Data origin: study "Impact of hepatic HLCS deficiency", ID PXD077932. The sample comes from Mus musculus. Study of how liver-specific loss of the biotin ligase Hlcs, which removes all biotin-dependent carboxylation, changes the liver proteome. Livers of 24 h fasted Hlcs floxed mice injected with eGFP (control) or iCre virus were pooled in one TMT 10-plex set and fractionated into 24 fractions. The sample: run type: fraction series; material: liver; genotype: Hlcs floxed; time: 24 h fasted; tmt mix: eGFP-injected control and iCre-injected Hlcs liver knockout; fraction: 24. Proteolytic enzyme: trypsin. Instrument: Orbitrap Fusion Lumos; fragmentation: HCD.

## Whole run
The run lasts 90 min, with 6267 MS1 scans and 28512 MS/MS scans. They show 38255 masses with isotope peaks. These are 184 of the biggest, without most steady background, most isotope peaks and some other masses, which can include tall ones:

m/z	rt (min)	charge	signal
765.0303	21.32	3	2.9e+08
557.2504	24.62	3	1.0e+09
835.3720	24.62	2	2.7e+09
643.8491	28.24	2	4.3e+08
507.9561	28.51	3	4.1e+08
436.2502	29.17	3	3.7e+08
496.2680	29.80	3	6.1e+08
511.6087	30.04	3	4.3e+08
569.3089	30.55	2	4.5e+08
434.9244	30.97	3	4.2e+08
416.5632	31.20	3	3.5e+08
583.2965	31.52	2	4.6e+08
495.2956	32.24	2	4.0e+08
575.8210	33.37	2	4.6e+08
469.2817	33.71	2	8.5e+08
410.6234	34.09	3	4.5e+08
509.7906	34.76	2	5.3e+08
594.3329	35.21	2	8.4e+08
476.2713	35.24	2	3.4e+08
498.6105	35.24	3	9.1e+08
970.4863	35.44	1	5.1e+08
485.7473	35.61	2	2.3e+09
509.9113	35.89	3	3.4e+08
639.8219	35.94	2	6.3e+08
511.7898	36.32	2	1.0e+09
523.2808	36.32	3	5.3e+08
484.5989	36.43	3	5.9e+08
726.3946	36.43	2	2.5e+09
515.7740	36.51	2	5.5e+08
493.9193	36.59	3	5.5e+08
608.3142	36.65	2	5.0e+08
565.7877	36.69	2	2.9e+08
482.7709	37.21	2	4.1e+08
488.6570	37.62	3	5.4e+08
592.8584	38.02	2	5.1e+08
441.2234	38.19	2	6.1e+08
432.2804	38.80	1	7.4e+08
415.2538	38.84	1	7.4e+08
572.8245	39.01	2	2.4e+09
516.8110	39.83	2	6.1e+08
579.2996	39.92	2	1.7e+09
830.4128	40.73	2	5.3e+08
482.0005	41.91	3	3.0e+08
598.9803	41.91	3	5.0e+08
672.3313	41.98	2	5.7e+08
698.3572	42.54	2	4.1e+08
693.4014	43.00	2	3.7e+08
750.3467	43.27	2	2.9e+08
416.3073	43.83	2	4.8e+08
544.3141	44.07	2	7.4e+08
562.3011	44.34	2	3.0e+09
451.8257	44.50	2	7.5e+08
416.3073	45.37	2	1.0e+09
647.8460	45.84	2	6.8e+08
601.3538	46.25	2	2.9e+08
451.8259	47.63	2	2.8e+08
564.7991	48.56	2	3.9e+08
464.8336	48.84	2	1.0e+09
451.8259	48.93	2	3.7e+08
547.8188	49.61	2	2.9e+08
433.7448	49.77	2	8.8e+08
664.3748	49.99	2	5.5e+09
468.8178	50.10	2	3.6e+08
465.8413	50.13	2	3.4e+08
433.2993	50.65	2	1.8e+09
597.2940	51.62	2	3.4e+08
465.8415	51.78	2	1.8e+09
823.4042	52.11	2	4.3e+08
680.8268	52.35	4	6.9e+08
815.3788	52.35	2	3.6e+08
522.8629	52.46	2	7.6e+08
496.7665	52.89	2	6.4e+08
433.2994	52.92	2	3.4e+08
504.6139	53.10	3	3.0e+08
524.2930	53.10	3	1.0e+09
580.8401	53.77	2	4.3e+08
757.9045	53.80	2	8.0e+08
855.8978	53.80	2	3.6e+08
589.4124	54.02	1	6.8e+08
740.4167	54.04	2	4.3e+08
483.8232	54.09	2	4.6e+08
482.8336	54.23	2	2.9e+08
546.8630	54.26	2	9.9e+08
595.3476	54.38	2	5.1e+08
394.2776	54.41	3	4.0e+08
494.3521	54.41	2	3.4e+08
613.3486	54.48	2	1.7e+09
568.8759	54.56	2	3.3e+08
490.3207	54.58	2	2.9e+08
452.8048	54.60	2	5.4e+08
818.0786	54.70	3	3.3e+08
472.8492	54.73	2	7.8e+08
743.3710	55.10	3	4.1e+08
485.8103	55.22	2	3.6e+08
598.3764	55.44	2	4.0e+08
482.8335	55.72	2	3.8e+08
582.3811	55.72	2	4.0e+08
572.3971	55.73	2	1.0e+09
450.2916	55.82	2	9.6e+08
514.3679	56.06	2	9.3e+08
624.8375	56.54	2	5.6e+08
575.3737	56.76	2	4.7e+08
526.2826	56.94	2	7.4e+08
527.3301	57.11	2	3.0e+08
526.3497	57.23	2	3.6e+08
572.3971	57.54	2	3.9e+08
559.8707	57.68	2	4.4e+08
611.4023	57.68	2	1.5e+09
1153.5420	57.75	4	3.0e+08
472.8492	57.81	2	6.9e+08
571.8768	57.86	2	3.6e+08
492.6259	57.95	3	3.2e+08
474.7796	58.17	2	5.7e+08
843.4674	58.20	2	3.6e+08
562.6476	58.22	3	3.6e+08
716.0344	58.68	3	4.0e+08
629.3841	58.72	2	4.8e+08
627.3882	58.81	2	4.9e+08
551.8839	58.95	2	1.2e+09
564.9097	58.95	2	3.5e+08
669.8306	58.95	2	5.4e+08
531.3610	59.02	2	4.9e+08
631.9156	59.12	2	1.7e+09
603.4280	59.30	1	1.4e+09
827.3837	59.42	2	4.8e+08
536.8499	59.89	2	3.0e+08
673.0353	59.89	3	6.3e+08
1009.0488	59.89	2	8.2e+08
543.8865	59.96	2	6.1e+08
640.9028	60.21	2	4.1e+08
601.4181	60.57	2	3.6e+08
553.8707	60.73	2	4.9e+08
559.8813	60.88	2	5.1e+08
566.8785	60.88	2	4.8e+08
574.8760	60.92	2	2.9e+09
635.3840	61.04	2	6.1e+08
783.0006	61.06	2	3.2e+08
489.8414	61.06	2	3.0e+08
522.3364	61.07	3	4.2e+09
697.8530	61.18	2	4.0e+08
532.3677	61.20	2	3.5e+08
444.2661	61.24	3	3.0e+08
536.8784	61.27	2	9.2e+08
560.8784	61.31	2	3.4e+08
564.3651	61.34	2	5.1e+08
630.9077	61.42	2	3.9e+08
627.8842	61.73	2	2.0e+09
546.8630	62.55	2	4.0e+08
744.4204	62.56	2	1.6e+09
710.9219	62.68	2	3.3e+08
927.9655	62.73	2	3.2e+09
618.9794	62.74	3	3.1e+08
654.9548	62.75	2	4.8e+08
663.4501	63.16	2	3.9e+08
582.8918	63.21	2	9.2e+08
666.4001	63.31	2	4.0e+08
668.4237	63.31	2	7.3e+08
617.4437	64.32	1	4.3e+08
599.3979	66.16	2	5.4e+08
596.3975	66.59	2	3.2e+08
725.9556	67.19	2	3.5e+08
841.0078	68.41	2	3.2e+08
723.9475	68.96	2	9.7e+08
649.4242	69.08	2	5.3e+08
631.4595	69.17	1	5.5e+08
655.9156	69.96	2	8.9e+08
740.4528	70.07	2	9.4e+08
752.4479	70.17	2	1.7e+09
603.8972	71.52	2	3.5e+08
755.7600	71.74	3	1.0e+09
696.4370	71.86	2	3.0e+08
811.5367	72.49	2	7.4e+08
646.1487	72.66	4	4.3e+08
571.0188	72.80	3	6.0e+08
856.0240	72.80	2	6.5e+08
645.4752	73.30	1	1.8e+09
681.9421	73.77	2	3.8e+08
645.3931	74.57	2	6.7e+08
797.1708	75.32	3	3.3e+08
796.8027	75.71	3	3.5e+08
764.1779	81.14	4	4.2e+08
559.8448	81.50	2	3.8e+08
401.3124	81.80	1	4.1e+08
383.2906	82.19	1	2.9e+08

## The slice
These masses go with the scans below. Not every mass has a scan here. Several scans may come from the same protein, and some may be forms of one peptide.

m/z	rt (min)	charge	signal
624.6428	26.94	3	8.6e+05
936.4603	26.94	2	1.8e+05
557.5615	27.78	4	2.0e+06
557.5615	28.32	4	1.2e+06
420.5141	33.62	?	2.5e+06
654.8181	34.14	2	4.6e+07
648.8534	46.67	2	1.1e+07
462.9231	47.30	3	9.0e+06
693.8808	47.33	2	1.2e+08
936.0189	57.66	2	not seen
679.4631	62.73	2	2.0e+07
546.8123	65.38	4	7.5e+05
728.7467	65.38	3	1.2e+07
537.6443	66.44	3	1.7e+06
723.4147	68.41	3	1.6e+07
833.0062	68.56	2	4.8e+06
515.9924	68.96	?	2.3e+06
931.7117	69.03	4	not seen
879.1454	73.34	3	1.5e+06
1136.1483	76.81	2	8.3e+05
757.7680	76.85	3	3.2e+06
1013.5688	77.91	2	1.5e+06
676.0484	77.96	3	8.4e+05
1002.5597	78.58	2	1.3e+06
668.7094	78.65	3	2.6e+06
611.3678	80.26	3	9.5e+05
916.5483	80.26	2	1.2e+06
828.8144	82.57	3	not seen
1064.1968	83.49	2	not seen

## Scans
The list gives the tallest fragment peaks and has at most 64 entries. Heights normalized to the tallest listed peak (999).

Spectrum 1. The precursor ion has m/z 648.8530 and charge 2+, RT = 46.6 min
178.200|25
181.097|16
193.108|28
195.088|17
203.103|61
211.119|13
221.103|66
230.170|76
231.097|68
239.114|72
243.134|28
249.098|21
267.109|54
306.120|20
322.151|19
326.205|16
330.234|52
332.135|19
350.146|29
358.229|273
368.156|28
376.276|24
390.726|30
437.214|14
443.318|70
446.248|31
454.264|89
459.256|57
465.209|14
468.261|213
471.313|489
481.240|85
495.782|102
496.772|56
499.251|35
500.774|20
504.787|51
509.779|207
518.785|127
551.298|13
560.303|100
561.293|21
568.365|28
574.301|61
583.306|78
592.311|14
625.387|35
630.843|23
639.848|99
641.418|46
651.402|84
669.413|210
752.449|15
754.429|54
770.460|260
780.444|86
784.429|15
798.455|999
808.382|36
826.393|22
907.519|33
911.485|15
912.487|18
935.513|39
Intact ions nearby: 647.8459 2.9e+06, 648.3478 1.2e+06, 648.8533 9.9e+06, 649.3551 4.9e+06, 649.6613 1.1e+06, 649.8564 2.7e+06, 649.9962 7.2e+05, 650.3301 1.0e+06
Fragment ions:
y4: 499.251
y7 +PTE: 826.393
b1 +[+229.1629]-Q: 358.229
b2 +L: 471.313
b3 +P: 568.365
b4 +T: 669.413
b5 +E: 798.455
b6 +H: 935.513
b6++: 468.261
b7++ +T: 518.785
b8++ +E: 583.306
y2-H2O: 243.134
y4-H2O: 481.240
y7-H2O: 808.382
b4-H2O: 651.402
b5-H2O: 780.444
b6-H2O++: 459.256
b7-H2O++: 509.779
b8-H2O++: 574.301
a1: 330.234
a2: 443.318
a4: 641.418
a5: 770.460
a6: 907.519
parent-H2O++: 639.848
internal TE-CO: 203.103
internal HT-CO: 211.119
internal HT-H2O: 221.103
internal TE: 231.097
internal HT: 239.114
internal EH-H2O: 249.098
internal EH: 267.109
internal TEH-H2O: 350.146
internal TEH: 368.156
internal PTEH: 465.209
intact tag: 230.170
Best candidate: [+229.1629]-QLPTEHTEL (prob. 0.99)
Protein: Carboxylesterase 1E (Ces1e, Q64176)

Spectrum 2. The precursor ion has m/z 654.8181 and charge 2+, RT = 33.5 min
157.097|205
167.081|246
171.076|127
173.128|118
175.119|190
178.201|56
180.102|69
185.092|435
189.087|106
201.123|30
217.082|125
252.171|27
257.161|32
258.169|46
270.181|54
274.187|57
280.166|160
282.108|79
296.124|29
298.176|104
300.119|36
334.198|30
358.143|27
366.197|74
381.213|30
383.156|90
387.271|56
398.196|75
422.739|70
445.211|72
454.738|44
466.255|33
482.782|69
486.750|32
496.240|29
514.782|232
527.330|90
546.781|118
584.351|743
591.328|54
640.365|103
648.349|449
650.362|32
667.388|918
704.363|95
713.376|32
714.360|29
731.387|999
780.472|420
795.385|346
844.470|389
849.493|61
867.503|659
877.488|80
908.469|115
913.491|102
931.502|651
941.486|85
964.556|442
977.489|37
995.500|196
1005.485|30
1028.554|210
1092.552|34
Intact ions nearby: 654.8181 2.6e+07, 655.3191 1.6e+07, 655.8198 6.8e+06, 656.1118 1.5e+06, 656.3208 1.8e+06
Fragment ions: none made
Best candidate: no confident match

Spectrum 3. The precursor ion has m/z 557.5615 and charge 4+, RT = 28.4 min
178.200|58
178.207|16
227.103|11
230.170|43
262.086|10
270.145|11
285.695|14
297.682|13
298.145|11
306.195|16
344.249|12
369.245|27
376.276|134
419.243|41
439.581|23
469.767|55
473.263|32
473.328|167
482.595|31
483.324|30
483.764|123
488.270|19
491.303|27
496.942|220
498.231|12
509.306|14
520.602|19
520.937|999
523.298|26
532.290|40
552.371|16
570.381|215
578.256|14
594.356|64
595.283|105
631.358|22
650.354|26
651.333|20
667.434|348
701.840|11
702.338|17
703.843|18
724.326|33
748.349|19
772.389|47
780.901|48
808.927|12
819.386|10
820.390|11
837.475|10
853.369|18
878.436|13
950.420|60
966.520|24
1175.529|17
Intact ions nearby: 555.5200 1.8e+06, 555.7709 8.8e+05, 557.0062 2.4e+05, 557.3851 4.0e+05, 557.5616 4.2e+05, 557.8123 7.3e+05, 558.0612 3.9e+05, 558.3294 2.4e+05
Fragment ions:
y1 +K[+229.1629]: 376.276
y2 +P: 473.328
y3 +P: 570.381
y3++: 285.695
y4 +P: 667.434
y9++: 631.358
y12++ +PEE: 808.927
b2 +[+229.1629]-RP: 483.324
b3++ +Q: 306.195
b5 +PE: 837.475
b5++: 419.243
b6 +E: 966.520
b6++: 483.764
b7++ +P: 532.290
b9+++ +PR: 439.581
b10+++ +E: 482.595
b11++ +D: 780.901
b11+++: 520.937
y3-H2O: 552.371
b3-NH3: 594.356
b3-NH3++: 297.682
b9-NH3++: 650.354
b11-NH3++: 772.389
internal PE: 227.103
internal PRED: 498.231
internal PPRED: 595.283
intact tag: 230.170
Best candidate: [+229.1629]-RPQPEEPPREDPPPK[+229.1629] (prob. 0.99)
Protein: Murinoglobulin-2 (Mug2, P28666)

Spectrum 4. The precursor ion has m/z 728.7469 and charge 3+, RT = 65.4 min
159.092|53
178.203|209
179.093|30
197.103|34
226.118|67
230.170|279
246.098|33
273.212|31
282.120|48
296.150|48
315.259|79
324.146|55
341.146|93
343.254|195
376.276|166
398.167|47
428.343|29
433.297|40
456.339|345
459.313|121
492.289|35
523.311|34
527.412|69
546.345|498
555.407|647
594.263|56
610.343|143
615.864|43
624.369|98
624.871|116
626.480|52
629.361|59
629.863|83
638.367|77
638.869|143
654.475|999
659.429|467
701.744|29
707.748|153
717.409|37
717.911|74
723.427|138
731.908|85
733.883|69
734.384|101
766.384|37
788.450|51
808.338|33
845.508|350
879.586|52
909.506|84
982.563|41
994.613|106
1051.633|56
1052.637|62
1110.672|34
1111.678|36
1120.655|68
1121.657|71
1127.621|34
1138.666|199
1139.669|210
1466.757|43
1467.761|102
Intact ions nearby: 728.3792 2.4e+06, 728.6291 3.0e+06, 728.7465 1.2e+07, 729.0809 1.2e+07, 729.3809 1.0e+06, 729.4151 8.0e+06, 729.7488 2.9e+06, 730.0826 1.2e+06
Fragment ions:
y1 +K[+229.1629]: 376.276
y2 +M[+15.9949]: 523.311
y3 +S: 610.343
y4 +L: 723.427
y5 +W: 909.506
b1 +[+229.1629]-L: 343.254
b2 +L: 456.339
b3 +V: 555.407
b4 +V: 654.475
b6 +PQ: 879.586
b7 +D: 994.613
b8 +G: 1051.633
b9 +S: 1138.666
b10++ +H: 638.367
y2-CH4SO: 459.313
y3-CH4SO: 546.345
y4-CH4SO: 659.429
y5-CH4SO: 845.508
y6-CH4SO: 982.563
y11-CH4SO: 1466.757
b9-H2O: 1120.655
b10-H2O++: 629.361
a1: 315.259
a2: 428.343
a3: 527.412
a4: 626.480
a9: 1110.672
internal PQ: 226.118
internal GSH: 282.120
internal HW-CO: 296.150
internal HW: 324.146
internal PQD: 341.146
internal PQDG: 398.167
Imm-W: 159.092
intact tag: 230.170
b10-H2O++ isotope: 629.863
b8 isotope: 1052.637
a9 isotope: 1111.678
b9-H2O isotope: 1121.657
b9 isotope: 1139.669
Best candidate: [+229.1629]-LLVVPQDGSHWLSM[+15.9949]K[+229.1629] (prob. 0.99)
Protein: UDP-glucuronosyltransferase 1A6 (Ugt1a6, Q64435)

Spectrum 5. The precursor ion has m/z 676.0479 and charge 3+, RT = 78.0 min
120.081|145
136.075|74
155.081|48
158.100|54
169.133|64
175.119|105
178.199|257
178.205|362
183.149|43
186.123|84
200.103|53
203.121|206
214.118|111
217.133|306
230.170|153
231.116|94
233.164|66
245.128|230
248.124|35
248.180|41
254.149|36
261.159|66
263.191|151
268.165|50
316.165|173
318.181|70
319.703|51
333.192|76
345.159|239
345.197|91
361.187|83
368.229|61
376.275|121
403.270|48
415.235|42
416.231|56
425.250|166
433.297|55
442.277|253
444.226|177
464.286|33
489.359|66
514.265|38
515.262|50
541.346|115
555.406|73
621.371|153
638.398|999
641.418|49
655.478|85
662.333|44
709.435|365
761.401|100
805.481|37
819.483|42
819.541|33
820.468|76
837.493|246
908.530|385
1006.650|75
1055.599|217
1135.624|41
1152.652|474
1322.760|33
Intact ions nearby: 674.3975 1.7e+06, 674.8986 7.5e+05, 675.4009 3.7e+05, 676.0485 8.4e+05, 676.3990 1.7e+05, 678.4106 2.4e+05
Fragment ions:
y1 +R: 175.119
y4 +GPL: 442.277
y5 +V: 541.346
y6 +P: 638.398
y6++: 319.703
y7 +A: 709.435
y8 +Q: 837.493
y9 +A: 908.530
y10 +F: 1055.599
y11 +P: 1152.652
y13 +GI: 1322.760
b2 +MV: 231.116
b3 +N: 345.159
b4 +V: 444.226
b7 +FLG: 761.401
y3-NH3: 368.229
y4-NH3: 425.250
y6-NH3: 621.371
y8-NH3: 820.468
y11-NH3: 1135.624
a2: 203.121
a4: 416.231
internal GP: 155.081
internal VN-CO: 186.123
internal AQ: 200.103
internal VN: 214.118
internal PF-CO: 217.133
internal FL-CO: 233.164
internal PF: 245.128
internal PVG: 254.149
internal FL: 261.159
internal GIP: 268.165
internal PFA: 316.165
internal FLG: 318.181
internal NVF: 361.187
internal GIPF: 415.235
internal PVGPL: 464.286
internal PFAQA: 515.262
Imm-F: 120.081
Best candidate: MVNVFLGIPFAQAPVGPLR (prob. 0.99)
Protein: Carboxylesterase 3B (Ces3b, Q8VCU1)

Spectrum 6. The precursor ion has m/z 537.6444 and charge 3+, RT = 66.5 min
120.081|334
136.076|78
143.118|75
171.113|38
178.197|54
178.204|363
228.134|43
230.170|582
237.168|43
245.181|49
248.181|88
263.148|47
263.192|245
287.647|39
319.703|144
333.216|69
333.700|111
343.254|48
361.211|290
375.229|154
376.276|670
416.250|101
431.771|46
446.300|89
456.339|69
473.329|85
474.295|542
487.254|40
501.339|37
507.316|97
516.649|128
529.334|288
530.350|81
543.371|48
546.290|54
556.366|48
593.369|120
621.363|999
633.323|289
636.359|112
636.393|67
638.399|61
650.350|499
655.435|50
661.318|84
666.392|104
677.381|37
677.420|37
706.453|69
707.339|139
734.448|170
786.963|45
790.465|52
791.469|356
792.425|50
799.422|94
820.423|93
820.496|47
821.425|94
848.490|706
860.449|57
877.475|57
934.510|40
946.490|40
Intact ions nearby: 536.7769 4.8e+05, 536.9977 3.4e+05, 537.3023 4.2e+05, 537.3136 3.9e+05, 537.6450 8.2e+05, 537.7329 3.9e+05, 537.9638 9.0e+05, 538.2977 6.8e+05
Fragment ions:
y1 +K[+229.1629]: 376.276
y3 +NC[+57.0215]: 650.350
y6 +GGI: 877.475
b1 +[+229.1629]-M: 361.211
b2 +I: 474.295
b3 +F: 621.363
b4 +L: 734.448
b5 +G: 791.469
b6 +G: 848.490
y3-NH3: 633.323
y6-NH3: 860.449
a1: 333.216
a2: 446.300
a3: 593.369
a4: 706.453
a6: 820.496
internal LG-CO: 143.118
internal LG: 171.113
internal IN: 228.134
Imm-F: 120.081
intact tag: 230.170
Best candidate: [+229.1629]-MIFLGGINC[+57.0215]K[+229.1629] (prob. 0.50); alternatively [+229.1629]-MIFIGGINC[+57.0215]K[+229.1629] (prob. 0.50)
Leucine and isoleucine cannot be told apart here.
Protein: UDP-glucuronosyltransferase 1A6 (Ugt1a6, Q64435)

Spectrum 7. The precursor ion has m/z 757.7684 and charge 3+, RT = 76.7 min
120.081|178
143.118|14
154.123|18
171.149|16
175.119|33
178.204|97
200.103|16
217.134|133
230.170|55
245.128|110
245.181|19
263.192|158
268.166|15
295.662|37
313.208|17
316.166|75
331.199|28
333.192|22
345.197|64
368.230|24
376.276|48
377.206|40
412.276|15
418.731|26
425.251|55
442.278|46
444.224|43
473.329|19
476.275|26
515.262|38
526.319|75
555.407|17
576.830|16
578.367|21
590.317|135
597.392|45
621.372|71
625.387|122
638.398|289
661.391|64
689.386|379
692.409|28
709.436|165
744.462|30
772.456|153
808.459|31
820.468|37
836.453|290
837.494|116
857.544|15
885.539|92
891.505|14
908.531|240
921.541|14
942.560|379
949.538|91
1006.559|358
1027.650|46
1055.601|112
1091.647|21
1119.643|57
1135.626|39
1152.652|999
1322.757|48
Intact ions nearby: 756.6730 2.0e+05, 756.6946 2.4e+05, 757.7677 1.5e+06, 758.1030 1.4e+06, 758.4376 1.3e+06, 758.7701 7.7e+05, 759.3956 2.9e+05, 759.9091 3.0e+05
Relative to scan 5, this peptide measures about 245.16 Da heavier. The peaks in common include that scan's y4, y6, y7, y8, y9, y10, y11 and y13. Shifted by that mass: scan 5's b2 to 476.275, b3 to 590.317, b4 to 689.386, b7 to 1006.559.
Fragment ions:
y1 +R: 175.119
y4 +GPL: 442.278
y6 +PV: 638.398
y7 +A: 709.436
y8 +Q: 837.494
y9 +A: 908.531
y10 +F: 1055.601
y11 +P: 1152.652
y11++: 576.830
y13 +GI: 1322.757
b1 +[+229.1629]-M[+15.9949]: 377.206
b2 +V: 476.275
b3 +N: 590.317
b4 +V: 689.386
b5 +F: 836.453
b6 +L: 949.538
b7 +G: 1006.559
b8 +I: 1119.643
y3-NH3: 368.230
y4-NH3: 425.251
y6-NH3: 621.372
y7-NH3: 692.409
y8-NH3: 820.468
y9-NH3: 891.505
y11-NH3: 1135.626
b2-CH4SO: 412.276
b3-CH4SO: 526.319
b4-CH4SO: 625.387
b5-CH4SO: 772.456
b6-CH4SO: 885.539
b7-CH4SO: 942.560
a4: 661.391
a5: 808.459
a6: 921.541
a8: 1091.647
internal AQ: 200.103
internal PF-CO: 217.134
internal PF: 245.128
internal GIP: 268.166
internal PFA: 316.166
internal PFAQ: 444.224
internal PFAQA: 515.262
Imm-F: 120.081
intact tag: 230.170
Best candidate: [+229.1629]-M[+15.9949]VNVFLGIPFAQAPVGPLR (prob. 0.99)
Protein: Carboxylesterase 3B (Ces3b, Q8VCU1)

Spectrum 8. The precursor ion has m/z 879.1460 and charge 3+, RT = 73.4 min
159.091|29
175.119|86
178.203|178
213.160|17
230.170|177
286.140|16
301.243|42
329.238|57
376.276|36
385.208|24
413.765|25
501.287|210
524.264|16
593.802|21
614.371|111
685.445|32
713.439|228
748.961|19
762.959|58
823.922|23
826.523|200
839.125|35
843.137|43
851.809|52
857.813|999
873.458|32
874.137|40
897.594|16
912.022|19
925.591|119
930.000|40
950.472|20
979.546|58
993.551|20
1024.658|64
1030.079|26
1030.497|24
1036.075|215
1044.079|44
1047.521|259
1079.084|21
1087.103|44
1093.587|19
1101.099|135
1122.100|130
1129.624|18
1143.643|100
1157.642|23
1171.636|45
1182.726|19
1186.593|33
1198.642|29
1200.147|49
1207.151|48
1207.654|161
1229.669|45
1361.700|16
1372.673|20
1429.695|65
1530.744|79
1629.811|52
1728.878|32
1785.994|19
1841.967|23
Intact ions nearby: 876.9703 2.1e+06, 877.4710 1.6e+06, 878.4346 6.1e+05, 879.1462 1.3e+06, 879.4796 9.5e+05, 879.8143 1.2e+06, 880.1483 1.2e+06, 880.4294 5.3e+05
Fragment ions:
y1 +R: 175.119
b1 +[+229.1629]-V: 329.238
b3 +GD: 501.287
b4 +L: 614.371
b5 +V: 713.439
b6 +I: 826.523
b7 +V: 925.591
b8 +V: 1024.658
b10 +TG: 1182.726
b12++ +WR: 762.959
b16++: 912.022
b17++ +Y: 993.551
b18++ +T: 1044.079
b19++ +N: 1101.099
b20++ +I: 1157.642
y9-CH4SO: 950.472
y10-CH4SO: 1047.521
a1: 301.243
a5: 685.445
a7: 897.594
parent-CH4SO+++: 857.813
internal GDL: 286.140
internal GDLV: 385.208
Imm-W: 159.091
intact tag: 230.170
Best candidate: [+229.1629]-VGDLVIVVTGWRPGSGYTNIM[+15.9949]R (prob. 0.99)
Protein: Pyruvate kinase PKLR (Pklr, P53657)

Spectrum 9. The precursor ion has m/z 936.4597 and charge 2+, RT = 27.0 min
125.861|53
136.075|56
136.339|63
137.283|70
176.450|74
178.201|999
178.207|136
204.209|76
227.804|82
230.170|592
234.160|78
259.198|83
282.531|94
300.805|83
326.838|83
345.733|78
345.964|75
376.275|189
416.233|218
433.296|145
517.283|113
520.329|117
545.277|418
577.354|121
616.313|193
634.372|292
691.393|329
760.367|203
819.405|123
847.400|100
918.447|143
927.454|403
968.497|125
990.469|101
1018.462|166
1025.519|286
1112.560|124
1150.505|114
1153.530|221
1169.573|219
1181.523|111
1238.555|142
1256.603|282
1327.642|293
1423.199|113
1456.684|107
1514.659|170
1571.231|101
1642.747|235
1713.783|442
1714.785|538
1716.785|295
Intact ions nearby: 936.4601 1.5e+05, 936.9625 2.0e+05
Fragment ions:
y1 +K[+229.1629]: 376.275
y2 +G: 433.296
y3 +S: 520.329
y4 +G: 577.354
y5 +G: 634.372
y6 +G: 691.393
y9 +GGY: 968.497
y10 +G: 1025.519
y11 +S: 1112.560
y12 +G: 1169.573
y13 +S: 1256.603
y14 +A: 1327.642
y15 +E: 1456.684
b2 +[+229.1629]-GE: 416.233
b3 +E: 545.277
b4 +A: 616.313
b6 +SG: 760.367
b7 +S: 847.400
b10 +GGG: 1018.462
b11 +Y: 1181.523
b12 +G: 1238.555
a1: 259.198
a3: 517.283
a7: 819.405
a10: 990.469
a11: 1153.530
parent-H2O++: 927.454
Imm-Y: 136.075
intact tag: 230.170
Best candidate: [+229.1629]-GEEASGSGGGYGGGSGK[+229.1629] (prob. 0.99)
Protein: Keratin, type I cytoskeletal 9 (KRT9, P35527, Homo sapiens) (or a close relative), a common contaminant

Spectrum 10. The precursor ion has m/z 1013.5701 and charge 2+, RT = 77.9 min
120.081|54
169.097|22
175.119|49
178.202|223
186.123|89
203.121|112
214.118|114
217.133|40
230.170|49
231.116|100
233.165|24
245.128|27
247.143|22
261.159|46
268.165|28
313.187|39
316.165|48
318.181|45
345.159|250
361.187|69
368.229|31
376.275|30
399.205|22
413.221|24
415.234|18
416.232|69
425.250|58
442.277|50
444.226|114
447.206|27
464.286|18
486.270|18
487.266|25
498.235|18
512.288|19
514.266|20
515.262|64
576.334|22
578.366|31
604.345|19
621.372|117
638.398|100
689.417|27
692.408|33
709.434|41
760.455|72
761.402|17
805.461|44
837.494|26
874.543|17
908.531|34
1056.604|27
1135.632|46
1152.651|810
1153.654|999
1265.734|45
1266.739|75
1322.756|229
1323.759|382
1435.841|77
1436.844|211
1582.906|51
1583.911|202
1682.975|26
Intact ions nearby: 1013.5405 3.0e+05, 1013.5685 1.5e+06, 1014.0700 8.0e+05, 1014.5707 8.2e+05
Same neutral mass as scan 5, at another charge and at about the same time. Shared peaks include that scan's y1, y4, y6, y7, y8, y9, y11 and y13.
Fragment ions:
y1 +R: 175.119
y4 +GPL: 442.277
y6 +PV: 638.398
y7 +A: 709.434
y8 +Q: 837.494
y9 +A: 908.531
y11 +PF: 1152.651
y12 +I: 1265.734
y13 +G: 1322.756
y14 +L: 1435.841
y15 +F: 1582.906
b2 +MV: 231.116
b3 +N: 345.159
b4 +V: 444.226
b7 +FLG: 761.402
y3-NH3: 368.229
y4-NH3: 425.250
y6-NH3: 621.372
y7-NH3: 692.408
y11-NH3: 1135.632
a2: 203.121
a4: 416.232
internal AP: 169.097
internal VN-CO: 186.123
internal VN: 214.118
internal PF-CO: 217.133
internal FL-CO: 233.165
internal PF: 245.128
internal VF: 247.143
internal FL: 261.159
internal GIP: 268.165
internal VNV: 313.187
internal PFA: 316.165
internal FLG: 318.181
internal NVF: 361.187
internal GIPF: 415.234
internal PVGPL: 464.286
internal PFAQA: 515.262
Imm-F: 120.081
y11 isotope: 1153.654
Best candidate: MVNVFLGIPFAQAPVGPLR (prob. 0.99)
Protein: Carboxylesterase 3B (Ces3b, Q8VCU1)

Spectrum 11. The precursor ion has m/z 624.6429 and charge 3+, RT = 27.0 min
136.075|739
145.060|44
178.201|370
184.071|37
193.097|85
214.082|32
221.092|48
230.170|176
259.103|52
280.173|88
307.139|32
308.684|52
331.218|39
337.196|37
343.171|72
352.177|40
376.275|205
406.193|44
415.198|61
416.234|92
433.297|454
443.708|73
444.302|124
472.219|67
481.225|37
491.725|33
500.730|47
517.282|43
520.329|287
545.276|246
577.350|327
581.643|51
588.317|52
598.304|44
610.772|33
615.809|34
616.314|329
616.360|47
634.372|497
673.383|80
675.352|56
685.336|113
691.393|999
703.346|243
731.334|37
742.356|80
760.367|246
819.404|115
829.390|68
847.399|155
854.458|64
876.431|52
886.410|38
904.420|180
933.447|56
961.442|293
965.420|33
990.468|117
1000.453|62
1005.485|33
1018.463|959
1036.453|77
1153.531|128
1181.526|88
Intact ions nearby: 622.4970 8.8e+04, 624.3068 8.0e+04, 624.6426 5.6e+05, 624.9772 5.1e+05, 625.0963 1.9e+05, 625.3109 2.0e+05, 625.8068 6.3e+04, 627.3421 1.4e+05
The same neutral mass as scan 9, at another charge and at about the same time. Recurring here: scan 9's b10, b11, y1, y2, y3, y4, y5 and y6.
Fragment ions:
y1 +K[+229.1629]: 376.275
y2 +G: 433.297
y3 +S: 520.329
y4 +G: 577.350
y5 +G: 634.372
y6 +G: 691.393
y7 +Y: 854.458
b2 +[+229.1629]-GE: 416.234
b3 +E: 545.276
b4 +A: 616.314
b5 +S: 703.346
b6 +G: 760.367
b7 +S: 847.399
b8 +G: 904.420
b9 +G: 961.442
b10 +G: 1018.463
b11 +Y: 1181.526
y4-H2O++: 280.173
y5-H2O: 616.360
y5-H2O++: 308.684
y6-H2O: 673.383
y6-H2O++: 337.196
b4-H2O: 598.304
b5-H2O: 685.336
b6-H2O: 742.356
b7-H2O: 829.390
b8-H2O: 886.410
b10-H2O: 1000.453
a3: 517.282
a4: 588.317
a5: 675.352
a7: 819.404
a8: 876.431
a9: 933.447
a10: 990.468
a11: 1153.531
internal SG: 145.060
internal GY-CO: 193.097
internal GY: 221.092
internal GSGG: 259.103
Imm-Y: 136.075
intact tag: 230.170
Best candidate: [+229.1629]-GEEASGSGGGYGGGSGK[+229.1629] (prob. 0.99)
Protein: Keratin, type I cytoskeletal 9 (KRT9, P35527, Homo sapiens) (or a close relative), a common contaminant

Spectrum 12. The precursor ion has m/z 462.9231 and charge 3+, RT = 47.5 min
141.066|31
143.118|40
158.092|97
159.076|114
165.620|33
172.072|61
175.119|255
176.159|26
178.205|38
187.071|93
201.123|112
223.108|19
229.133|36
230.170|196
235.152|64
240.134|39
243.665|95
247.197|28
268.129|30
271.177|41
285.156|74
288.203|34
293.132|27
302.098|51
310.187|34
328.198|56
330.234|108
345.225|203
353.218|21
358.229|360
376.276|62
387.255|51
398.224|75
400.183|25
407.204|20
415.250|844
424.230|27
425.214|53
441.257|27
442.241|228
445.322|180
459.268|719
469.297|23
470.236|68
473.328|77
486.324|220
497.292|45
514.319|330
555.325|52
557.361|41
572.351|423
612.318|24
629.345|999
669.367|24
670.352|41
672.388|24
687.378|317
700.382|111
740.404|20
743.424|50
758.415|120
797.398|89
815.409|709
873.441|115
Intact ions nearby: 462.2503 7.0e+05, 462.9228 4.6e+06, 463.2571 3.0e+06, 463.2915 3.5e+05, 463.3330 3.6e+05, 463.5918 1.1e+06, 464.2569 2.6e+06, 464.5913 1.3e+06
Fragment ions:
y1 +R: 175.119
y2 +L: 288.203
y3 +G: 345.225
y4 +N: 459.268
y5 +I: 572.351
y6 +D: 687.378
y7 +A: 758.415
y8 +D: 873.441
b1 +[+229.1629]-Q: 358.229
b2 +G: 415.250
b3 +V: 514.319
b4 +D: 629.345
b5 +A: 700.382
b6 +D: 815.409
y1-NH3: 158.092
y2-NH3: 271.177
y3-NH3: 328.198
y4-H2O: 441.257
y4-NH3: 442.241
y5-NH3: 555.325
y6-H2O: 669.367
y6-NH3: 670.352
y7-H2O: 740.404
b2-NH3: 398.224
b3-NH3: 497.292
b4-NH3: 612.318
b6-H2O: 797.398
a1: 330.234
a2: 387.255
a3: 486.324
a5: 672.388
internal DA-CO: 159.076
internal NG: 172.072
internal DA: 187.071
internal ING: 285.156
internal DAD: 302.098
internal DING: 400.183
intact tag: 230.170
Best candidate: [+229.1629]-QGVDADINGLR (prob. 0.99)
Protein: Keratin, type I cytoskeletal 9 (KRT9, P35527, Homo sapiens) (or a close relative), a common contaminant

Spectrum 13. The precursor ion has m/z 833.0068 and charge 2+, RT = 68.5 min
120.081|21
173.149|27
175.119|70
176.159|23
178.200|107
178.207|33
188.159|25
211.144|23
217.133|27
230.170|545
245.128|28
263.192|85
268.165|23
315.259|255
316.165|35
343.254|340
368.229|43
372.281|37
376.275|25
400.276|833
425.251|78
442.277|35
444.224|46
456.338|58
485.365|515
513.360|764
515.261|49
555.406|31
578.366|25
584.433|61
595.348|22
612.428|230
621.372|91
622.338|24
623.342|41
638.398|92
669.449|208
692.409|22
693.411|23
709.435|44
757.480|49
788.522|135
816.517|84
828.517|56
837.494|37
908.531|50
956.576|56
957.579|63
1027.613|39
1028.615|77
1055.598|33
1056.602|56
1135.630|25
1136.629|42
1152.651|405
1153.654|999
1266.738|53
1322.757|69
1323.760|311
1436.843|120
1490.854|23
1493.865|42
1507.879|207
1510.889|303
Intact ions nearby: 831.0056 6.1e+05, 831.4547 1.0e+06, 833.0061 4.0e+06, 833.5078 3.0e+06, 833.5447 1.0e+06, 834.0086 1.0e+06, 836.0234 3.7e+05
Compared with scan 5, this peptide measures about 361.12 Da lighter. The peaks in common include scan 5's y4, y6, y7, y8, y9, y10, y11 and y13. Moved by the same mass: that scan's b7 to 400.276 (b2 here).
Fragment ions:
y1 +R: 175.119
y4 +GPL: 442.277
y6 +PV: 638.398
y7 +A: 709.435
y8 +Q: 837.494
y9 +A: 908.531
y10 +F: 1055.598
y11 +P: 1152.651
y13 +GI: 1322.757
b1 +[+229.1629]-L: 343.254
b2 +G: 400.276
b3 +I: 513.360
b5 +PF: 757.480
b6 +A: 828.517
b7 +Q: 956.576
b8 +A: 1027.613
y3-NH3: 368.229
y4-NH3: 425.251
y6-NH3: 621.372
y7-NH3: 692.409
y11-NH3: 1135.630
a1: 315.259
a2: 372.281
a3: 485.365
internal IP: 211.144
internal PF-CO: 217.133
internal PF: 245.128
internal GIP: 268.165
internal PFA: 316.165
internal PFAQ: 444.224
internal PFAQA: 515.261
Imm-F: 120.081
intact tag: 230.170
b7 isotope: 957.579
Best candidate: [+229.1629]-LGIPFAQAPVGPLR (prob. 0.99)
Protein: Carboxylesterase 3B (Ces3b, Q8VCU1)

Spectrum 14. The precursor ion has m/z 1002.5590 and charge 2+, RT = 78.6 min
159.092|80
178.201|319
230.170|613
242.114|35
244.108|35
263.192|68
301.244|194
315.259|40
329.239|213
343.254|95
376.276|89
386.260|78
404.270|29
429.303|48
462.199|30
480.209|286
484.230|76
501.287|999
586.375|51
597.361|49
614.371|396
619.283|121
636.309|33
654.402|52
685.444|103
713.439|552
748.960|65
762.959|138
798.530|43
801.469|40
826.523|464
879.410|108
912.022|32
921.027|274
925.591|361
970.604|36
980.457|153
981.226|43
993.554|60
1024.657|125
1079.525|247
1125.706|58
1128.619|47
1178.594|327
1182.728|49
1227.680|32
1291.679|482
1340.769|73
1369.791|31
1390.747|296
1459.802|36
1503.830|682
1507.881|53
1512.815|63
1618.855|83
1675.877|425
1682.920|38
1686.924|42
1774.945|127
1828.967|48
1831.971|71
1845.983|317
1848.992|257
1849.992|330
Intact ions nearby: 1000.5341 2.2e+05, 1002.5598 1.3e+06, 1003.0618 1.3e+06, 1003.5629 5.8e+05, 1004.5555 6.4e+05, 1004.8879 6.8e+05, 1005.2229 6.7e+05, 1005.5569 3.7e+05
Against scan 8, this peptide measures about 631.31 Da lighter. Shared peaks include that scan's b4, b5, b6, b7, b8, b10, b12++ and b16++.
Fragment ions:
y5: 480.209
y6 +R: 636.309
y8 +GW: 879.410
y9 +T: 980.457
y10 +V: 1079.525
y11 +V: 1178.594
y12 +I: 1291.679
y13 +V: 1390.747
y14 +L: 1503.830
y15 +D: 1618.855
y16 +G: 1675.877
b1 +[+229.1629]-V: 329.239
b2 +G: 386.260
b3 +D: 501.287
b4 +L: 614.371
b5 +V: 713.439
b6 +I: 826.523
b7 +V: 925.591
b8 +V: 1024.657
b9 +T: 1125.706
b10 +G: 1182.728
b12++ +WR: 762.959
b16++: 912.022
y5-H2O: 462.199
y6-NH3: 619.283
b12-NH3: 1507.881
a1: 301.244
a4: 586.375
a5: 685.444
a6: 798.530
parent-H2O++: 993.554
internal PGS: 242.114
internal GW: 244.108
Imm-W: 159.092
intact tag: 230.170
Best candidate: [+229.1629]-VGDLVIVVTGWRPGSGY (prob. 0.99)
Protein: Pyruvate kinase PKLR (Pklr, P53657)

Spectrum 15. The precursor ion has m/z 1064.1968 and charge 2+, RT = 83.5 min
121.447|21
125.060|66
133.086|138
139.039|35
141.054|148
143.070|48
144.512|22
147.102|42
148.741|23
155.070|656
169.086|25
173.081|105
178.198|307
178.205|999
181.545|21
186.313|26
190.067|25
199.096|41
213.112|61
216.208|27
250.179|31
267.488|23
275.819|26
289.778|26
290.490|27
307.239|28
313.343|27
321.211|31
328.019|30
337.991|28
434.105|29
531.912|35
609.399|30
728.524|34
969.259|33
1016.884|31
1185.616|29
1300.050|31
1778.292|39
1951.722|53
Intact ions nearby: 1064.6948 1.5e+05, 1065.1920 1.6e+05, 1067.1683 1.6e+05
Fragment ions: none made
Best candidate: none found

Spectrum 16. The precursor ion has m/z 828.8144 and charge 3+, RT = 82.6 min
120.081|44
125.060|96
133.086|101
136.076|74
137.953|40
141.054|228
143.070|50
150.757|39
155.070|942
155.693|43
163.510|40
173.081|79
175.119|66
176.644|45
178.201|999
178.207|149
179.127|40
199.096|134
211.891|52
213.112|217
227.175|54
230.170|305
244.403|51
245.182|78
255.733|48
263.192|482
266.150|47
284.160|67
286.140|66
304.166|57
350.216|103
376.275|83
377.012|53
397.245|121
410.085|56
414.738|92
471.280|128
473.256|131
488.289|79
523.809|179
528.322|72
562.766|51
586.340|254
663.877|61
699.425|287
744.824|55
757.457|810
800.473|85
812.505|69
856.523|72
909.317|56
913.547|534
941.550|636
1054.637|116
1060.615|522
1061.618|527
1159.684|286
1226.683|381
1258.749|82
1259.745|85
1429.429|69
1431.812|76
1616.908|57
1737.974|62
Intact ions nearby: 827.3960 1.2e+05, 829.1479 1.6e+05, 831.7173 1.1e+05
Fragment ions:
y1 +R: 175.119
y7: 757.457
y8 +V: 856.523
y9 +G: 913.547
y10 +F: 1060.615
y11 +V: 1159.684
y12 +V: 1258.749
b2 +[+229.1629]-DQ: 473.256
b3 +L: 586.340
b4 +L: 699.425
b6 +EL: 941.550
b7 +I: 1054.637
b9 +GD: 1226.683
y20-H2O++: 1061.618
internal LL: 227.175
internal VPS-H2O: 266.150
internal VPS: 284.160
internal IGD: 286.140
internal VFG: 304.166
internal PSVI: 397.245
Imm-F: 120.081
intact tag: 230.170
y12 isotope: 1259.745
Best candidate: [+229.1629]-DQLLELIGDVVFGVPSVIVSR (prob. 0.99)
Protein: Carboxylesterase 1E (Ces1e, Q64176)

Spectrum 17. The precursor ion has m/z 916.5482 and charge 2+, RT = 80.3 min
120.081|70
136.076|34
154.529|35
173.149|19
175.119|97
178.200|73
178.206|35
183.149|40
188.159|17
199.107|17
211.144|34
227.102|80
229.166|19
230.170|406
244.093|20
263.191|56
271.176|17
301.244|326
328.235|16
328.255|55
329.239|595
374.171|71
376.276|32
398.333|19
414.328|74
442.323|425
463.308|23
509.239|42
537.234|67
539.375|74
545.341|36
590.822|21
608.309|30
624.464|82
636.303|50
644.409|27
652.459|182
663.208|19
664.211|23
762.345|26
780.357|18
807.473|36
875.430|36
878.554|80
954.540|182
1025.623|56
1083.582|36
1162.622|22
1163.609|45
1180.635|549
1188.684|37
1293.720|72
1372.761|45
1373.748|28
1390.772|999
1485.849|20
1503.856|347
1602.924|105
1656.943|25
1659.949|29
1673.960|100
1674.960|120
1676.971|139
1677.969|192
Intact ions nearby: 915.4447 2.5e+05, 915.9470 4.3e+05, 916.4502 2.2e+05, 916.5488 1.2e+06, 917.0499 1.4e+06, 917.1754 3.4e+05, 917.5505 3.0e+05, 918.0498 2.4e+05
Fragment ions:
y1 +R: 175.119
y5: 545.341
y6 +V: 644.409
y7 +Y: 807.473
y8 +F: 954.540
y9 +E: 1083.582
y10 +P: 1180.635
y10++: 590.822
y11 +I: 1293.720
y12 +P: 1390.772
y13 +L: 1503.856
b1 +[+229.1629]-V: 329.239
b2 +L: 442.323
b3 +P: 539.375
b4 +I: 652.459
b6 +PE: 878.554
b7 +F: 1025.623
b8 +Y: 1188.684
y2-NH3: 271.176
y10-H2O: 1162.622
y10-NH3: 1163.609
y12-H2O: 1372.761
y12-NH3: 1373.748
y13-H2O: 1485.849
a1: 301.244
a2: 414.328
a4: 624.464
internal LP-CO: 183.149
internal PE-CO: 199.107
internal LP: 211.144
internal PE: 227.102
internal PEF: 374.171
internal PEFY: 537.234
internal PEFYV: 636.303
Imm-F: 120.081
Imm-Y: 136.076
intact tag: 230.170
Best candidate: [+229.1629]-VLPIPEFYVGSILR (prob. 0.99)
Protein: Large ribosomal subunit protein bL19m (Mrpl19, Q9D338)

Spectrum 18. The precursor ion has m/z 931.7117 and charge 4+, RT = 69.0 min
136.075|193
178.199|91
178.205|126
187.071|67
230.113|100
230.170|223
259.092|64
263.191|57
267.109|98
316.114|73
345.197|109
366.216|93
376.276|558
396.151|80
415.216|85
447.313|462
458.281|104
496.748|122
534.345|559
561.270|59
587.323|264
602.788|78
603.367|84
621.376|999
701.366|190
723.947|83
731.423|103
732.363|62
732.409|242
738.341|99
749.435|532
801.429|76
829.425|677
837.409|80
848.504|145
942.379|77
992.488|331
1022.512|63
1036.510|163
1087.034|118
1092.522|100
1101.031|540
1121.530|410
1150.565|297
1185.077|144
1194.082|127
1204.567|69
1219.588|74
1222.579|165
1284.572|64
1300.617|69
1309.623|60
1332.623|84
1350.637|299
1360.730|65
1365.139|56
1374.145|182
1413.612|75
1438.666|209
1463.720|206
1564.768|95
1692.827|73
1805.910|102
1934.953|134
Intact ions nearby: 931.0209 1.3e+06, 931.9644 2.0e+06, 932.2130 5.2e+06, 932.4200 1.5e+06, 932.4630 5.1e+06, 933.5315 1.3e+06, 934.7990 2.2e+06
Fragment ions:
y1 +K[+229.1629]: 376.276
y2 +A: 447.313
y3 +S: 534.345
y4 +S: 621.376
y5 +Q: 749.435
y6 +V: 848.504
b1 +[+229.1629]-D: 345.197
b2 +I: 458.281
b3 +E: 587.323
b4 +N: 701.366
b5 +Q: 829.425
b6 +Y: 992.488
b7 +E: 1121.530
b8 +T: 1222.579
b9 +Q: 1350.637
b10 +I: 1463.720
b11 +T: 1564.768
b12 +Q: 1692.827
b13 +I: 1805.910
b14 +E: 1934.953
b15++ +H: 1036.510
b16++ +E: 1101.031
b17++ +V: 1150.565
b18++ +S: 1194.082
b21++ +SSG: 1309.623
b22++ +Q[+0.9840]: 1374.145
b23++ +E: 1438.666
y4-H2O: 603.367
y5-H2O: 731.423
y5-NH3: 732.409
y5-H2O++: 366.216
b8-H2O: 1204.567
b9-H2O: 1332.623
b16-NH3++: 1092.522
b18-H2O++: 1185.077
b21-H2O++: 1300.617
b22-H2O++: 1365.139
a5: 801.429
internal GQ[+0.9840]: 187.071
internal TQ: 230.113
internal Q[+0.9840]E: 259.092
internal EH: 267.109
internal GQ[+0.9840]E: 316.114
internal EHE: 396.151
Imm-Y: 136.075
intact tag: 230.170
Best candidate: [+229.1629]-DIENQYETQITQIEHEVSSSGQ[+0.9840]EVQSSAK[+229.1629] (prob. 0.98)
Protein: Keratin, type I cytoskeletal 9 (KRT9, P35527, Homo sapiens) (or a close relative), a common contaminant

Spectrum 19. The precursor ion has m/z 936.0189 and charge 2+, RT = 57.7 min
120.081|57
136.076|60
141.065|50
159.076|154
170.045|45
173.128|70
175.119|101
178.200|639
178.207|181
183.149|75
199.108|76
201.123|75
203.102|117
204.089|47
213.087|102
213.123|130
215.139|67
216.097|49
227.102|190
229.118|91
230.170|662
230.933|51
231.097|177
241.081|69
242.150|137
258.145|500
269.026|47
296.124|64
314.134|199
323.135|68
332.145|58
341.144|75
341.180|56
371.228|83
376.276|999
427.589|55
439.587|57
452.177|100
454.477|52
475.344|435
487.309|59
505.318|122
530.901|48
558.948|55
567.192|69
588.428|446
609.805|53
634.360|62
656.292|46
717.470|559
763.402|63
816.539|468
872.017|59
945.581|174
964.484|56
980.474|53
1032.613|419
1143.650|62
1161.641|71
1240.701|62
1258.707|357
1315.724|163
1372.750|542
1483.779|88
Fragment ions:
y1 +K[+229.1629]: 376.276
y2 +V: 475.344
y3 +I: 588.428
y4 +E: 717.470
y5 +V: 816.539
y6 +E: 945.581
y7 +S: 1032.613
y9 +PE: 1258.707
y10 +G: 1315.724
y11 +G: 1372.750
b2 +TG: 159.076
b3 +V: 258.145
b4 +L: 371.228
y8-H2O: 1143.650
y9-H2O: 1240.701
y12-NH3: 1483.779
b2-H2O: 141.065
internal PE-CO: 199.108
internal EV-CO: 201.123
internal PE: 227.102
internal EV: 229.118
internal LQ: 242.150
internal PES-H2O: 296.124
internal PES: 314.134
internal GGPE: 341.144
intact tag: 230.170
Best candidate: TGVLQGGPESEVEIVK[+229.1629] (prob. 0.99)
Protein: Pyruvate kinase PKLR (Pklr, P53657)

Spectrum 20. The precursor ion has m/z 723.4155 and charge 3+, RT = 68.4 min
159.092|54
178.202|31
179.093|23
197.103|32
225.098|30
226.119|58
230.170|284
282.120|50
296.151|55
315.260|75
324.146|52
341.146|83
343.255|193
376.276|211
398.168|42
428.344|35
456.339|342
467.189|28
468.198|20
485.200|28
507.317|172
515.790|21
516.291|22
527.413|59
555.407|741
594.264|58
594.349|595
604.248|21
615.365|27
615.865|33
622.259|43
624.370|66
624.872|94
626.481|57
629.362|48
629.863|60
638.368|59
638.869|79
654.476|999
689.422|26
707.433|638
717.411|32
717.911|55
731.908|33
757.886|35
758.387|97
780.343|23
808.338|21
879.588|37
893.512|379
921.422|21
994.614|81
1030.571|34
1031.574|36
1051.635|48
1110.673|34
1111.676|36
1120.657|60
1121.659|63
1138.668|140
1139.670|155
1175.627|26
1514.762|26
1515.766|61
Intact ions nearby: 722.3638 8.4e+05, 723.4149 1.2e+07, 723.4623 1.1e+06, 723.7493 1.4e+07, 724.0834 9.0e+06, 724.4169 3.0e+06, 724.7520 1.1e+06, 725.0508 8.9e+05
Against scan 4, the neutral mass is about 15.99 Da lighter. Recurring here: scan 4's b3, b4, b6, b7, b8, b9, b10++ and y1. Shifted by that mass: that scan's y2 to 507.317, y3 to 594.349, y4 to 707.433, y5 to 893.512.
Fragment ions:
y1 +K[+229.1629]: 376.276
y2 +M: 507.317
y3 +S: 594.349
y4 +L: 707.433
y5 +W: 893.512
y6 +H: 1030.571
y6++: 515.790
y11: 1514.762
y11++: 757.886
b1 +[+229.1629]-L: 343.255
b2 +L: 456.339
b3 +V: 555.407
b4 +V: 654.476
b6 +PQ: 879.588
b7 +D: 994.614
b8 +G: 1051.635
b9 +S: 1138.668
b10++ +H: 638.368
y4-H2O: 689.422
b9-H2O: 1120.657
b10-H2O++: 629.362
a1: 315.260
a2: 428.344
a3: 527.413
a4: 626.481
a9: 1110.673
parent-H2O+++: 717.411
internal SH-CO: 197.103
internal SH: 225.098
internal PQ: 226.119
internal GSH: 282.120
internal HW-CO: 296.151
internal HW: 324.146
internal PQD: 341.146
internal PQDG: 398.168
internal GSHW: 468.198
internal PQDGS: 485.200
internal PQDGSH: 622.259
Imm-W: 159.092
intact tag: 230.170
y6++ isotope: 516.291
b10-H2O++ isotope: 629.863
b10++ isotope: 638.869
y6 isotope: 1031.574
a9 isotope: 1111.676
b9-H2O isotope: 1121.659
b9 isotope: 1139.670
Best candidate: [+229.1629]-LLVVPQDGSHWLSMK[+229.1629] (prob. 0.99)
Protein: UDP-glucuronosyltransferase 1A6 (Ugt1a6, Q64435)

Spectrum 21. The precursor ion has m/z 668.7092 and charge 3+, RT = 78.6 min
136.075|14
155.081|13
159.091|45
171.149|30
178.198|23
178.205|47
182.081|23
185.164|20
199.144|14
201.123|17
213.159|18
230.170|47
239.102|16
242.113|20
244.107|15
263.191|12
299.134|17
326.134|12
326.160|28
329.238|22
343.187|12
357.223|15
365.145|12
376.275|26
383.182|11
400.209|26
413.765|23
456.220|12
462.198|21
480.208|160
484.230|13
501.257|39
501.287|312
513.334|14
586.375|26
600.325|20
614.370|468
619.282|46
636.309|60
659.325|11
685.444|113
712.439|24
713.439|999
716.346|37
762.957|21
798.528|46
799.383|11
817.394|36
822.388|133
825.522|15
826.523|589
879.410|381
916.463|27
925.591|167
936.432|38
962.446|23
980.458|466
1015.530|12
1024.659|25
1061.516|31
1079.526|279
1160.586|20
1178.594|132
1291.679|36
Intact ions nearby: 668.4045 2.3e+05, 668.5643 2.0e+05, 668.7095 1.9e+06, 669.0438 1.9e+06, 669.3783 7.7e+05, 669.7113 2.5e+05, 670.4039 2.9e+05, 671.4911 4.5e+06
The same neutral mass as scan 14, at another charge and at about the same time. The peaks in common include scan 14's b12++, y5, y6, y8, y9, y10, y11 and y12.
Fragment ions:
y1 +Y: 182.081
y2 +G: 239.102
y3 +S: 326.134
y5 +PG: 480.208
y6 +R: 636.309
y7 +W: 822.388
y8 +G: 879.410
y9 +T: 980.458
y10 +V: 1079.526
y11 +V: 1178.594
y12 +I: 1291.679
b1 +[+229.1629]-V: 329.238
b3 +GD: 501.287
b4 +L: 614.370
b5 +V: 713.439
b6 +I: 826.523
b7 +V: 925.591
b8 +V: 1024.659
b12++: 762.957
y4-H2O: 365.145
y5-H2O: 462.198
y6-NH3: 619.282
y9-H2O: 962.446
y10-H2O: 1061.516
y11-H2O: 1160.586
a4: 586.375
a5: 685.444
a6: 798.528
internal PG: 155.081
internal VV-CO: 171.149
internal LV-CO: 185.164
internal VV: 199.144
internal VT: 201.123
internal LV: 213.159
internal PGS: 242.113
internal GW: 244.107
internal PGSG: 299.134
internal WR: 343.187
internal GWR: 400.209
internal TGWR: 501.257
Imm-Y: 136.075
Imm-W: 159.091
intact tag: 230.170
Best candidate: [+229.1629]-VGDLVIVVTGWRPGSGY (prob. 0.99)
Protein: Pyruvate kinase PKLR (Pklr, P53657)

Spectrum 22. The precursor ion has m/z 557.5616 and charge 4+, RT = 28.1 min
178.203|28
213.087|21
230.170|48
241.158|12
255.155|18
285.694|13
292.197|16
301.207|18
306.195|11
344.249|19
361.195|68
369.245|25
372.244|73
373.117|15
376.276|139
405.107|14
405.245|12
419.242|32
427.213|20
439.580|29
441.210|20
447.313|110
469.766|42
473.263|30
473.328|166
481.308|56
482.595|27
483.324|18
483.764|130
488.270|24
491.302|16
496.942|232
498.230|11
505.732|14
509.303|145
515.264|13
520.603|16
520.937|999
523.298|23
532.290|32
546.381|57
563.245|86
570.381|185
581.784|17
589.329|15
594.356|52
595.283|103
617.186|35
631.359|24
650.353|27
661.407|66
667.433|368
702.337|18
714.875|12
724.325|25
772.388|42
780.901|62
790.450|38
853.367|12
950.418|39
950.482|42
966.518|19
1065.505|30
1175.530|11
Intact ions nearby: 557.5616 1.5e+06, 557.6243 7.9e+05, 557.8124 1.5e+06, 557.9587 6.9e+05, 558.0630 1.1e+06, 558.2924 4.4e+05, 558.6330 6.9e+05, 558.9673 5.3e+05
The same precursor as scan 3 and at about the same time. Shared peaks include that scan's b11++, b11+++, y1, y2, y3, y3++, y4 and y9++.
Fragment ions:
y1 +K[+229.1629]: 376.276
y2 +P: 473.328
y3 +P: 570.381
y3++: 285.694
y4 +P: 667.433
y9++: 631.359
b2 +[+229.1629]-RP: 483.324
b3++ +Q: 306.195
b5++ +PE: 419.242
b6 +E: 966.518
b6++: 483.764
b7++ +P: 532.290
b9+++ +PR: 439.580
b10+++ +E: 482.595
b11++ +D: 780.901
b11+++: 520.937
b3-NH3: 594.356
b9-NH3++: 650.353
b10-NH3++: 714.875
b11-NH3++: 772.388
internal DP: 213.087
internal PRED: 498.230
internal PPRED: 595.283
intact tag: 230.170
Best candidate: [+229.1629]-RPQPEEPPREDPPPK[+229.1629] (prob. 0.99)
Protein: Murinoglobulin-2 (Mug2, P28666)

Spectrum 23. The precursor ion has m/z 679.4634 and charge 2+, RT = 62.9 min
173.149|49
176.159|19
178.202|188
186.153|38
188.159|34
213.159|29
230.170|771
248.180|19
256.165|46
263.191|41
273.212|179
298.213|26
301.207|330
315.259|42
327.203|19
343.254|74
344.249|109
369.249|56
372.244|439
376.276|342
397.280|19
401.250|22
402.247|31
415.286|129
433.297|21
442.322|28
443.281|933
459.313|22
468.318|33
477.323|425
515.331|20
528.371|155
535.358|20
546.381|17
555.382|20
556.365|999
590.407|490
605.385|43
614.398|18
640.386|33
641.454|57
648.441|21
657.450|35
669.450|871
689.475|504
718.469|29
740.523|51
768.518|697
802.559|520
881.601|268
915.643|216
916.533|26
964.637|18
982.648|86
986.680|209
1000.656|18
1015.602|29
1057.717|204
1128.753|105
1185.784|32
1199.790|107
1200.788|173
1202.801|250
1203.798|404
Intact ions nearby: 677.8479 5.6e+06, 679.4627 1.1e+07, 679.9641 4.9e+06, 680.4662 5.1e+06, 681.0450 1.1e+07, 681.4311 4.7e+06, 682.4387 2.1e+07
Fragment ions:
y1 +K[+229.1629]: 376.276
y2 +T: 477.323
y3 +L: 590.407
y4 +V: 689.475
y5 +I: 802.559
y6 +I: 915.643
y7 +A: 986.680
y8 +A: 1057.717
b1 +[+229.1629]-A: 301.207
b2 +A: 372.244
b3 +A: 443.281
b4 +I: 556.365
b5 +I: 669.450
b6 +V: 768.518
b7 +L: 881.601
b8 +T: 982.648
y2-H2O: 459.313
b8-H2O: 964.637
a1: 273.212
a2: 344.249
a3: 415.286
a4: 528.371
a5: 641.454
a6: 740.523
internal IV: 213.159
internal AAI: 256.165
internal AII: 298.213
internal AAII: 369.249
internal AIIV: 397.280
intact tag: 230.170
Best candidate: [+229.1629]-AAAIIVLTK[+229.1629] (prob. 0.99)
Protein: Pyruvate kinase PKLR (Pklr, P53657)

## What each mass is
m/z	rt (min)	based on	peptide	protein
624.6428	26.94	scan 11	[+229.1629]-GEEASGSGGGYGGGSGK[+229.1629]	KRT9 of Homo sapiens (or a close relative), a contaminant
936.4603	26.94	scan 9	[+229.1629]-GEEASGSGGGYGGGSGK[+229.1629]	KRT9 of Homo sapiens (or a close relative), a contaminant
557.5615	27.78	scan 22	[+229.1629]-RPQPEEPPREDPPPK[+229.1629]	Mug2
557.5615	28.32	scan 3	[+229.1629]-RPQPEEPPREDPPPK[+229.1629]	Mug2
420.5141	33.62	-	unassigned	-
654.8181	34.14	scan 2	unassigned	-
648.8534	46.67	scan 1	[+229.1629]-QLPTEHTEL	Ces1e
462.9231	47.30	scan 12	[+229.1629]-QGVDADINGLR	KRT9 of Homo sapiens (or a close relative), a contaminant
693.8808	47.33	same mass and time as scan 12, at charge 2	[+229.1629]-QGVDADINGLR	KRT9 of Homo sapiens (or a close relative), a contaminant
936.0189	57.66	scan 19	TGVLQGGPESEVEIVK[+229.1629]	Pklr
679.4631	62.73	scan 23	[+229.1629]-AAAIIVLTK[+229.1629]	Pklr
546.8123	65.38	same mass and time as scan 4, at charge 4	[+229.1629]-LLVVPQDGSHWLSM[+15.9949]K[+229.1629]	Ugt1a6
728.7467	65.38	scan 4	[+229.1629]-LLVVPQDGSHWLSM[+15.9949]K[+229.1629]	Ugt1a6
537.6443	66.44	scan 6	[+229.1629]-MIFLGGINC[+57.0215]K[+229.1629] (I or L uncertain)	Ugt1a6
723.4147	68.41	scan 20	[+229.1629]-LLVVPQDGSHWLSMK[+229.1629]	Ugt1a6
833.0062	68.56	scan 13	[+229.1629]-LGIPFAQAPVGPLR	Ces3b
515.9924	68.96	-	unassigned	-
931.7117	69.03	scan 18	[+229.1629]-DIENQYETQITQIEHEVSSSGQ[+0.9840]EVQSSAK[+229.1629]	KRT9 of Homo sapiens (or a close relative), a contaminant
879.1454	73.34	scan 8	[+229.1629]-VGDLVIVVTGWRPGSGYTNIM[+15.9949]R	Pklr
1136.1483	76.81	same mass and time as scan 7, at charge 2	[+229.1629]-M[+15.9949]VNVFLGIPFAQAPVGPLR	Ces3b
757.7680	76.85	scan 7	[+229.1629]-M[+15.9949]VNVFLGIPFAQAPVGPLR	Ces3b
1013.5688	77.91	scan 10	MVNVFLGIPFAQAPVGPLR	Ces3b
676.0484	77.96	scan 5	MVNVFLGIPFAQAPVGPLR	Ces3b
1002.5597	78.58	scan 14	[+229.1629]-VGDLVIVVTGWRPGSGY	Pklr
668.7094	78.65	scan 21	[+229.1629]-VGDLVIVVTGWRPGSGY	Pklr
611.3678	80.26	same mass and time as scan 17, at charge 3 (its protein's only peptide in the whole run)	[+229.1629]-VLPIPEFYVGSILR	Mrpl19 (rests on one peptide)
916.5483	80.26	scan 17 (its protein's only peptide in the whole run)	[+229.1629]-VLPIPEFYVGSILR	Mrpl19 (rests on one peptide)
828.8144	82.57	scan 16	[+229.1629]-DQLLELIGDVVFGVPSVIVSR	Ces1e
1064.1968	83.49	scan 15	unassigned	-

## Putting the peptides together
- Scans 1 and 16: 2 peptides of Carboxylesterase 1E (Ces1e, Q64176). These scans cover residues 414-434 and 554-562 of its 562 residues.
- Scans 4, 6 and 20: 2 peptides of UDP-glucuronosyltransferase 1A6 (Ugt1a6, Q64435). These scans cover residues 29-43 and 270-279 of its 531 residues.
- Scans 5, 7, 10 and 13: 2 peptides of Carboxylesterase 3B (Ces3b, Q8VCU1). These scans cover residues 59-77 of its 571 residues.
- Scans 8, 14, 19, 21 and 23: 4 peptides of Pyruvate kinase PKLR (Pklr, P53657). These scans cover residues 164-179, 468-476 and 548-569 of its 574 residues.
- Scans 9, 11, 12 and 18: 3 peptides of Keratin, type I cytoskeletal 9 (KRT9, P35527, Homo sapiens), a common contaminant. These scans cover residues 251-261, 340-368 and 603-619 of its 623 residues.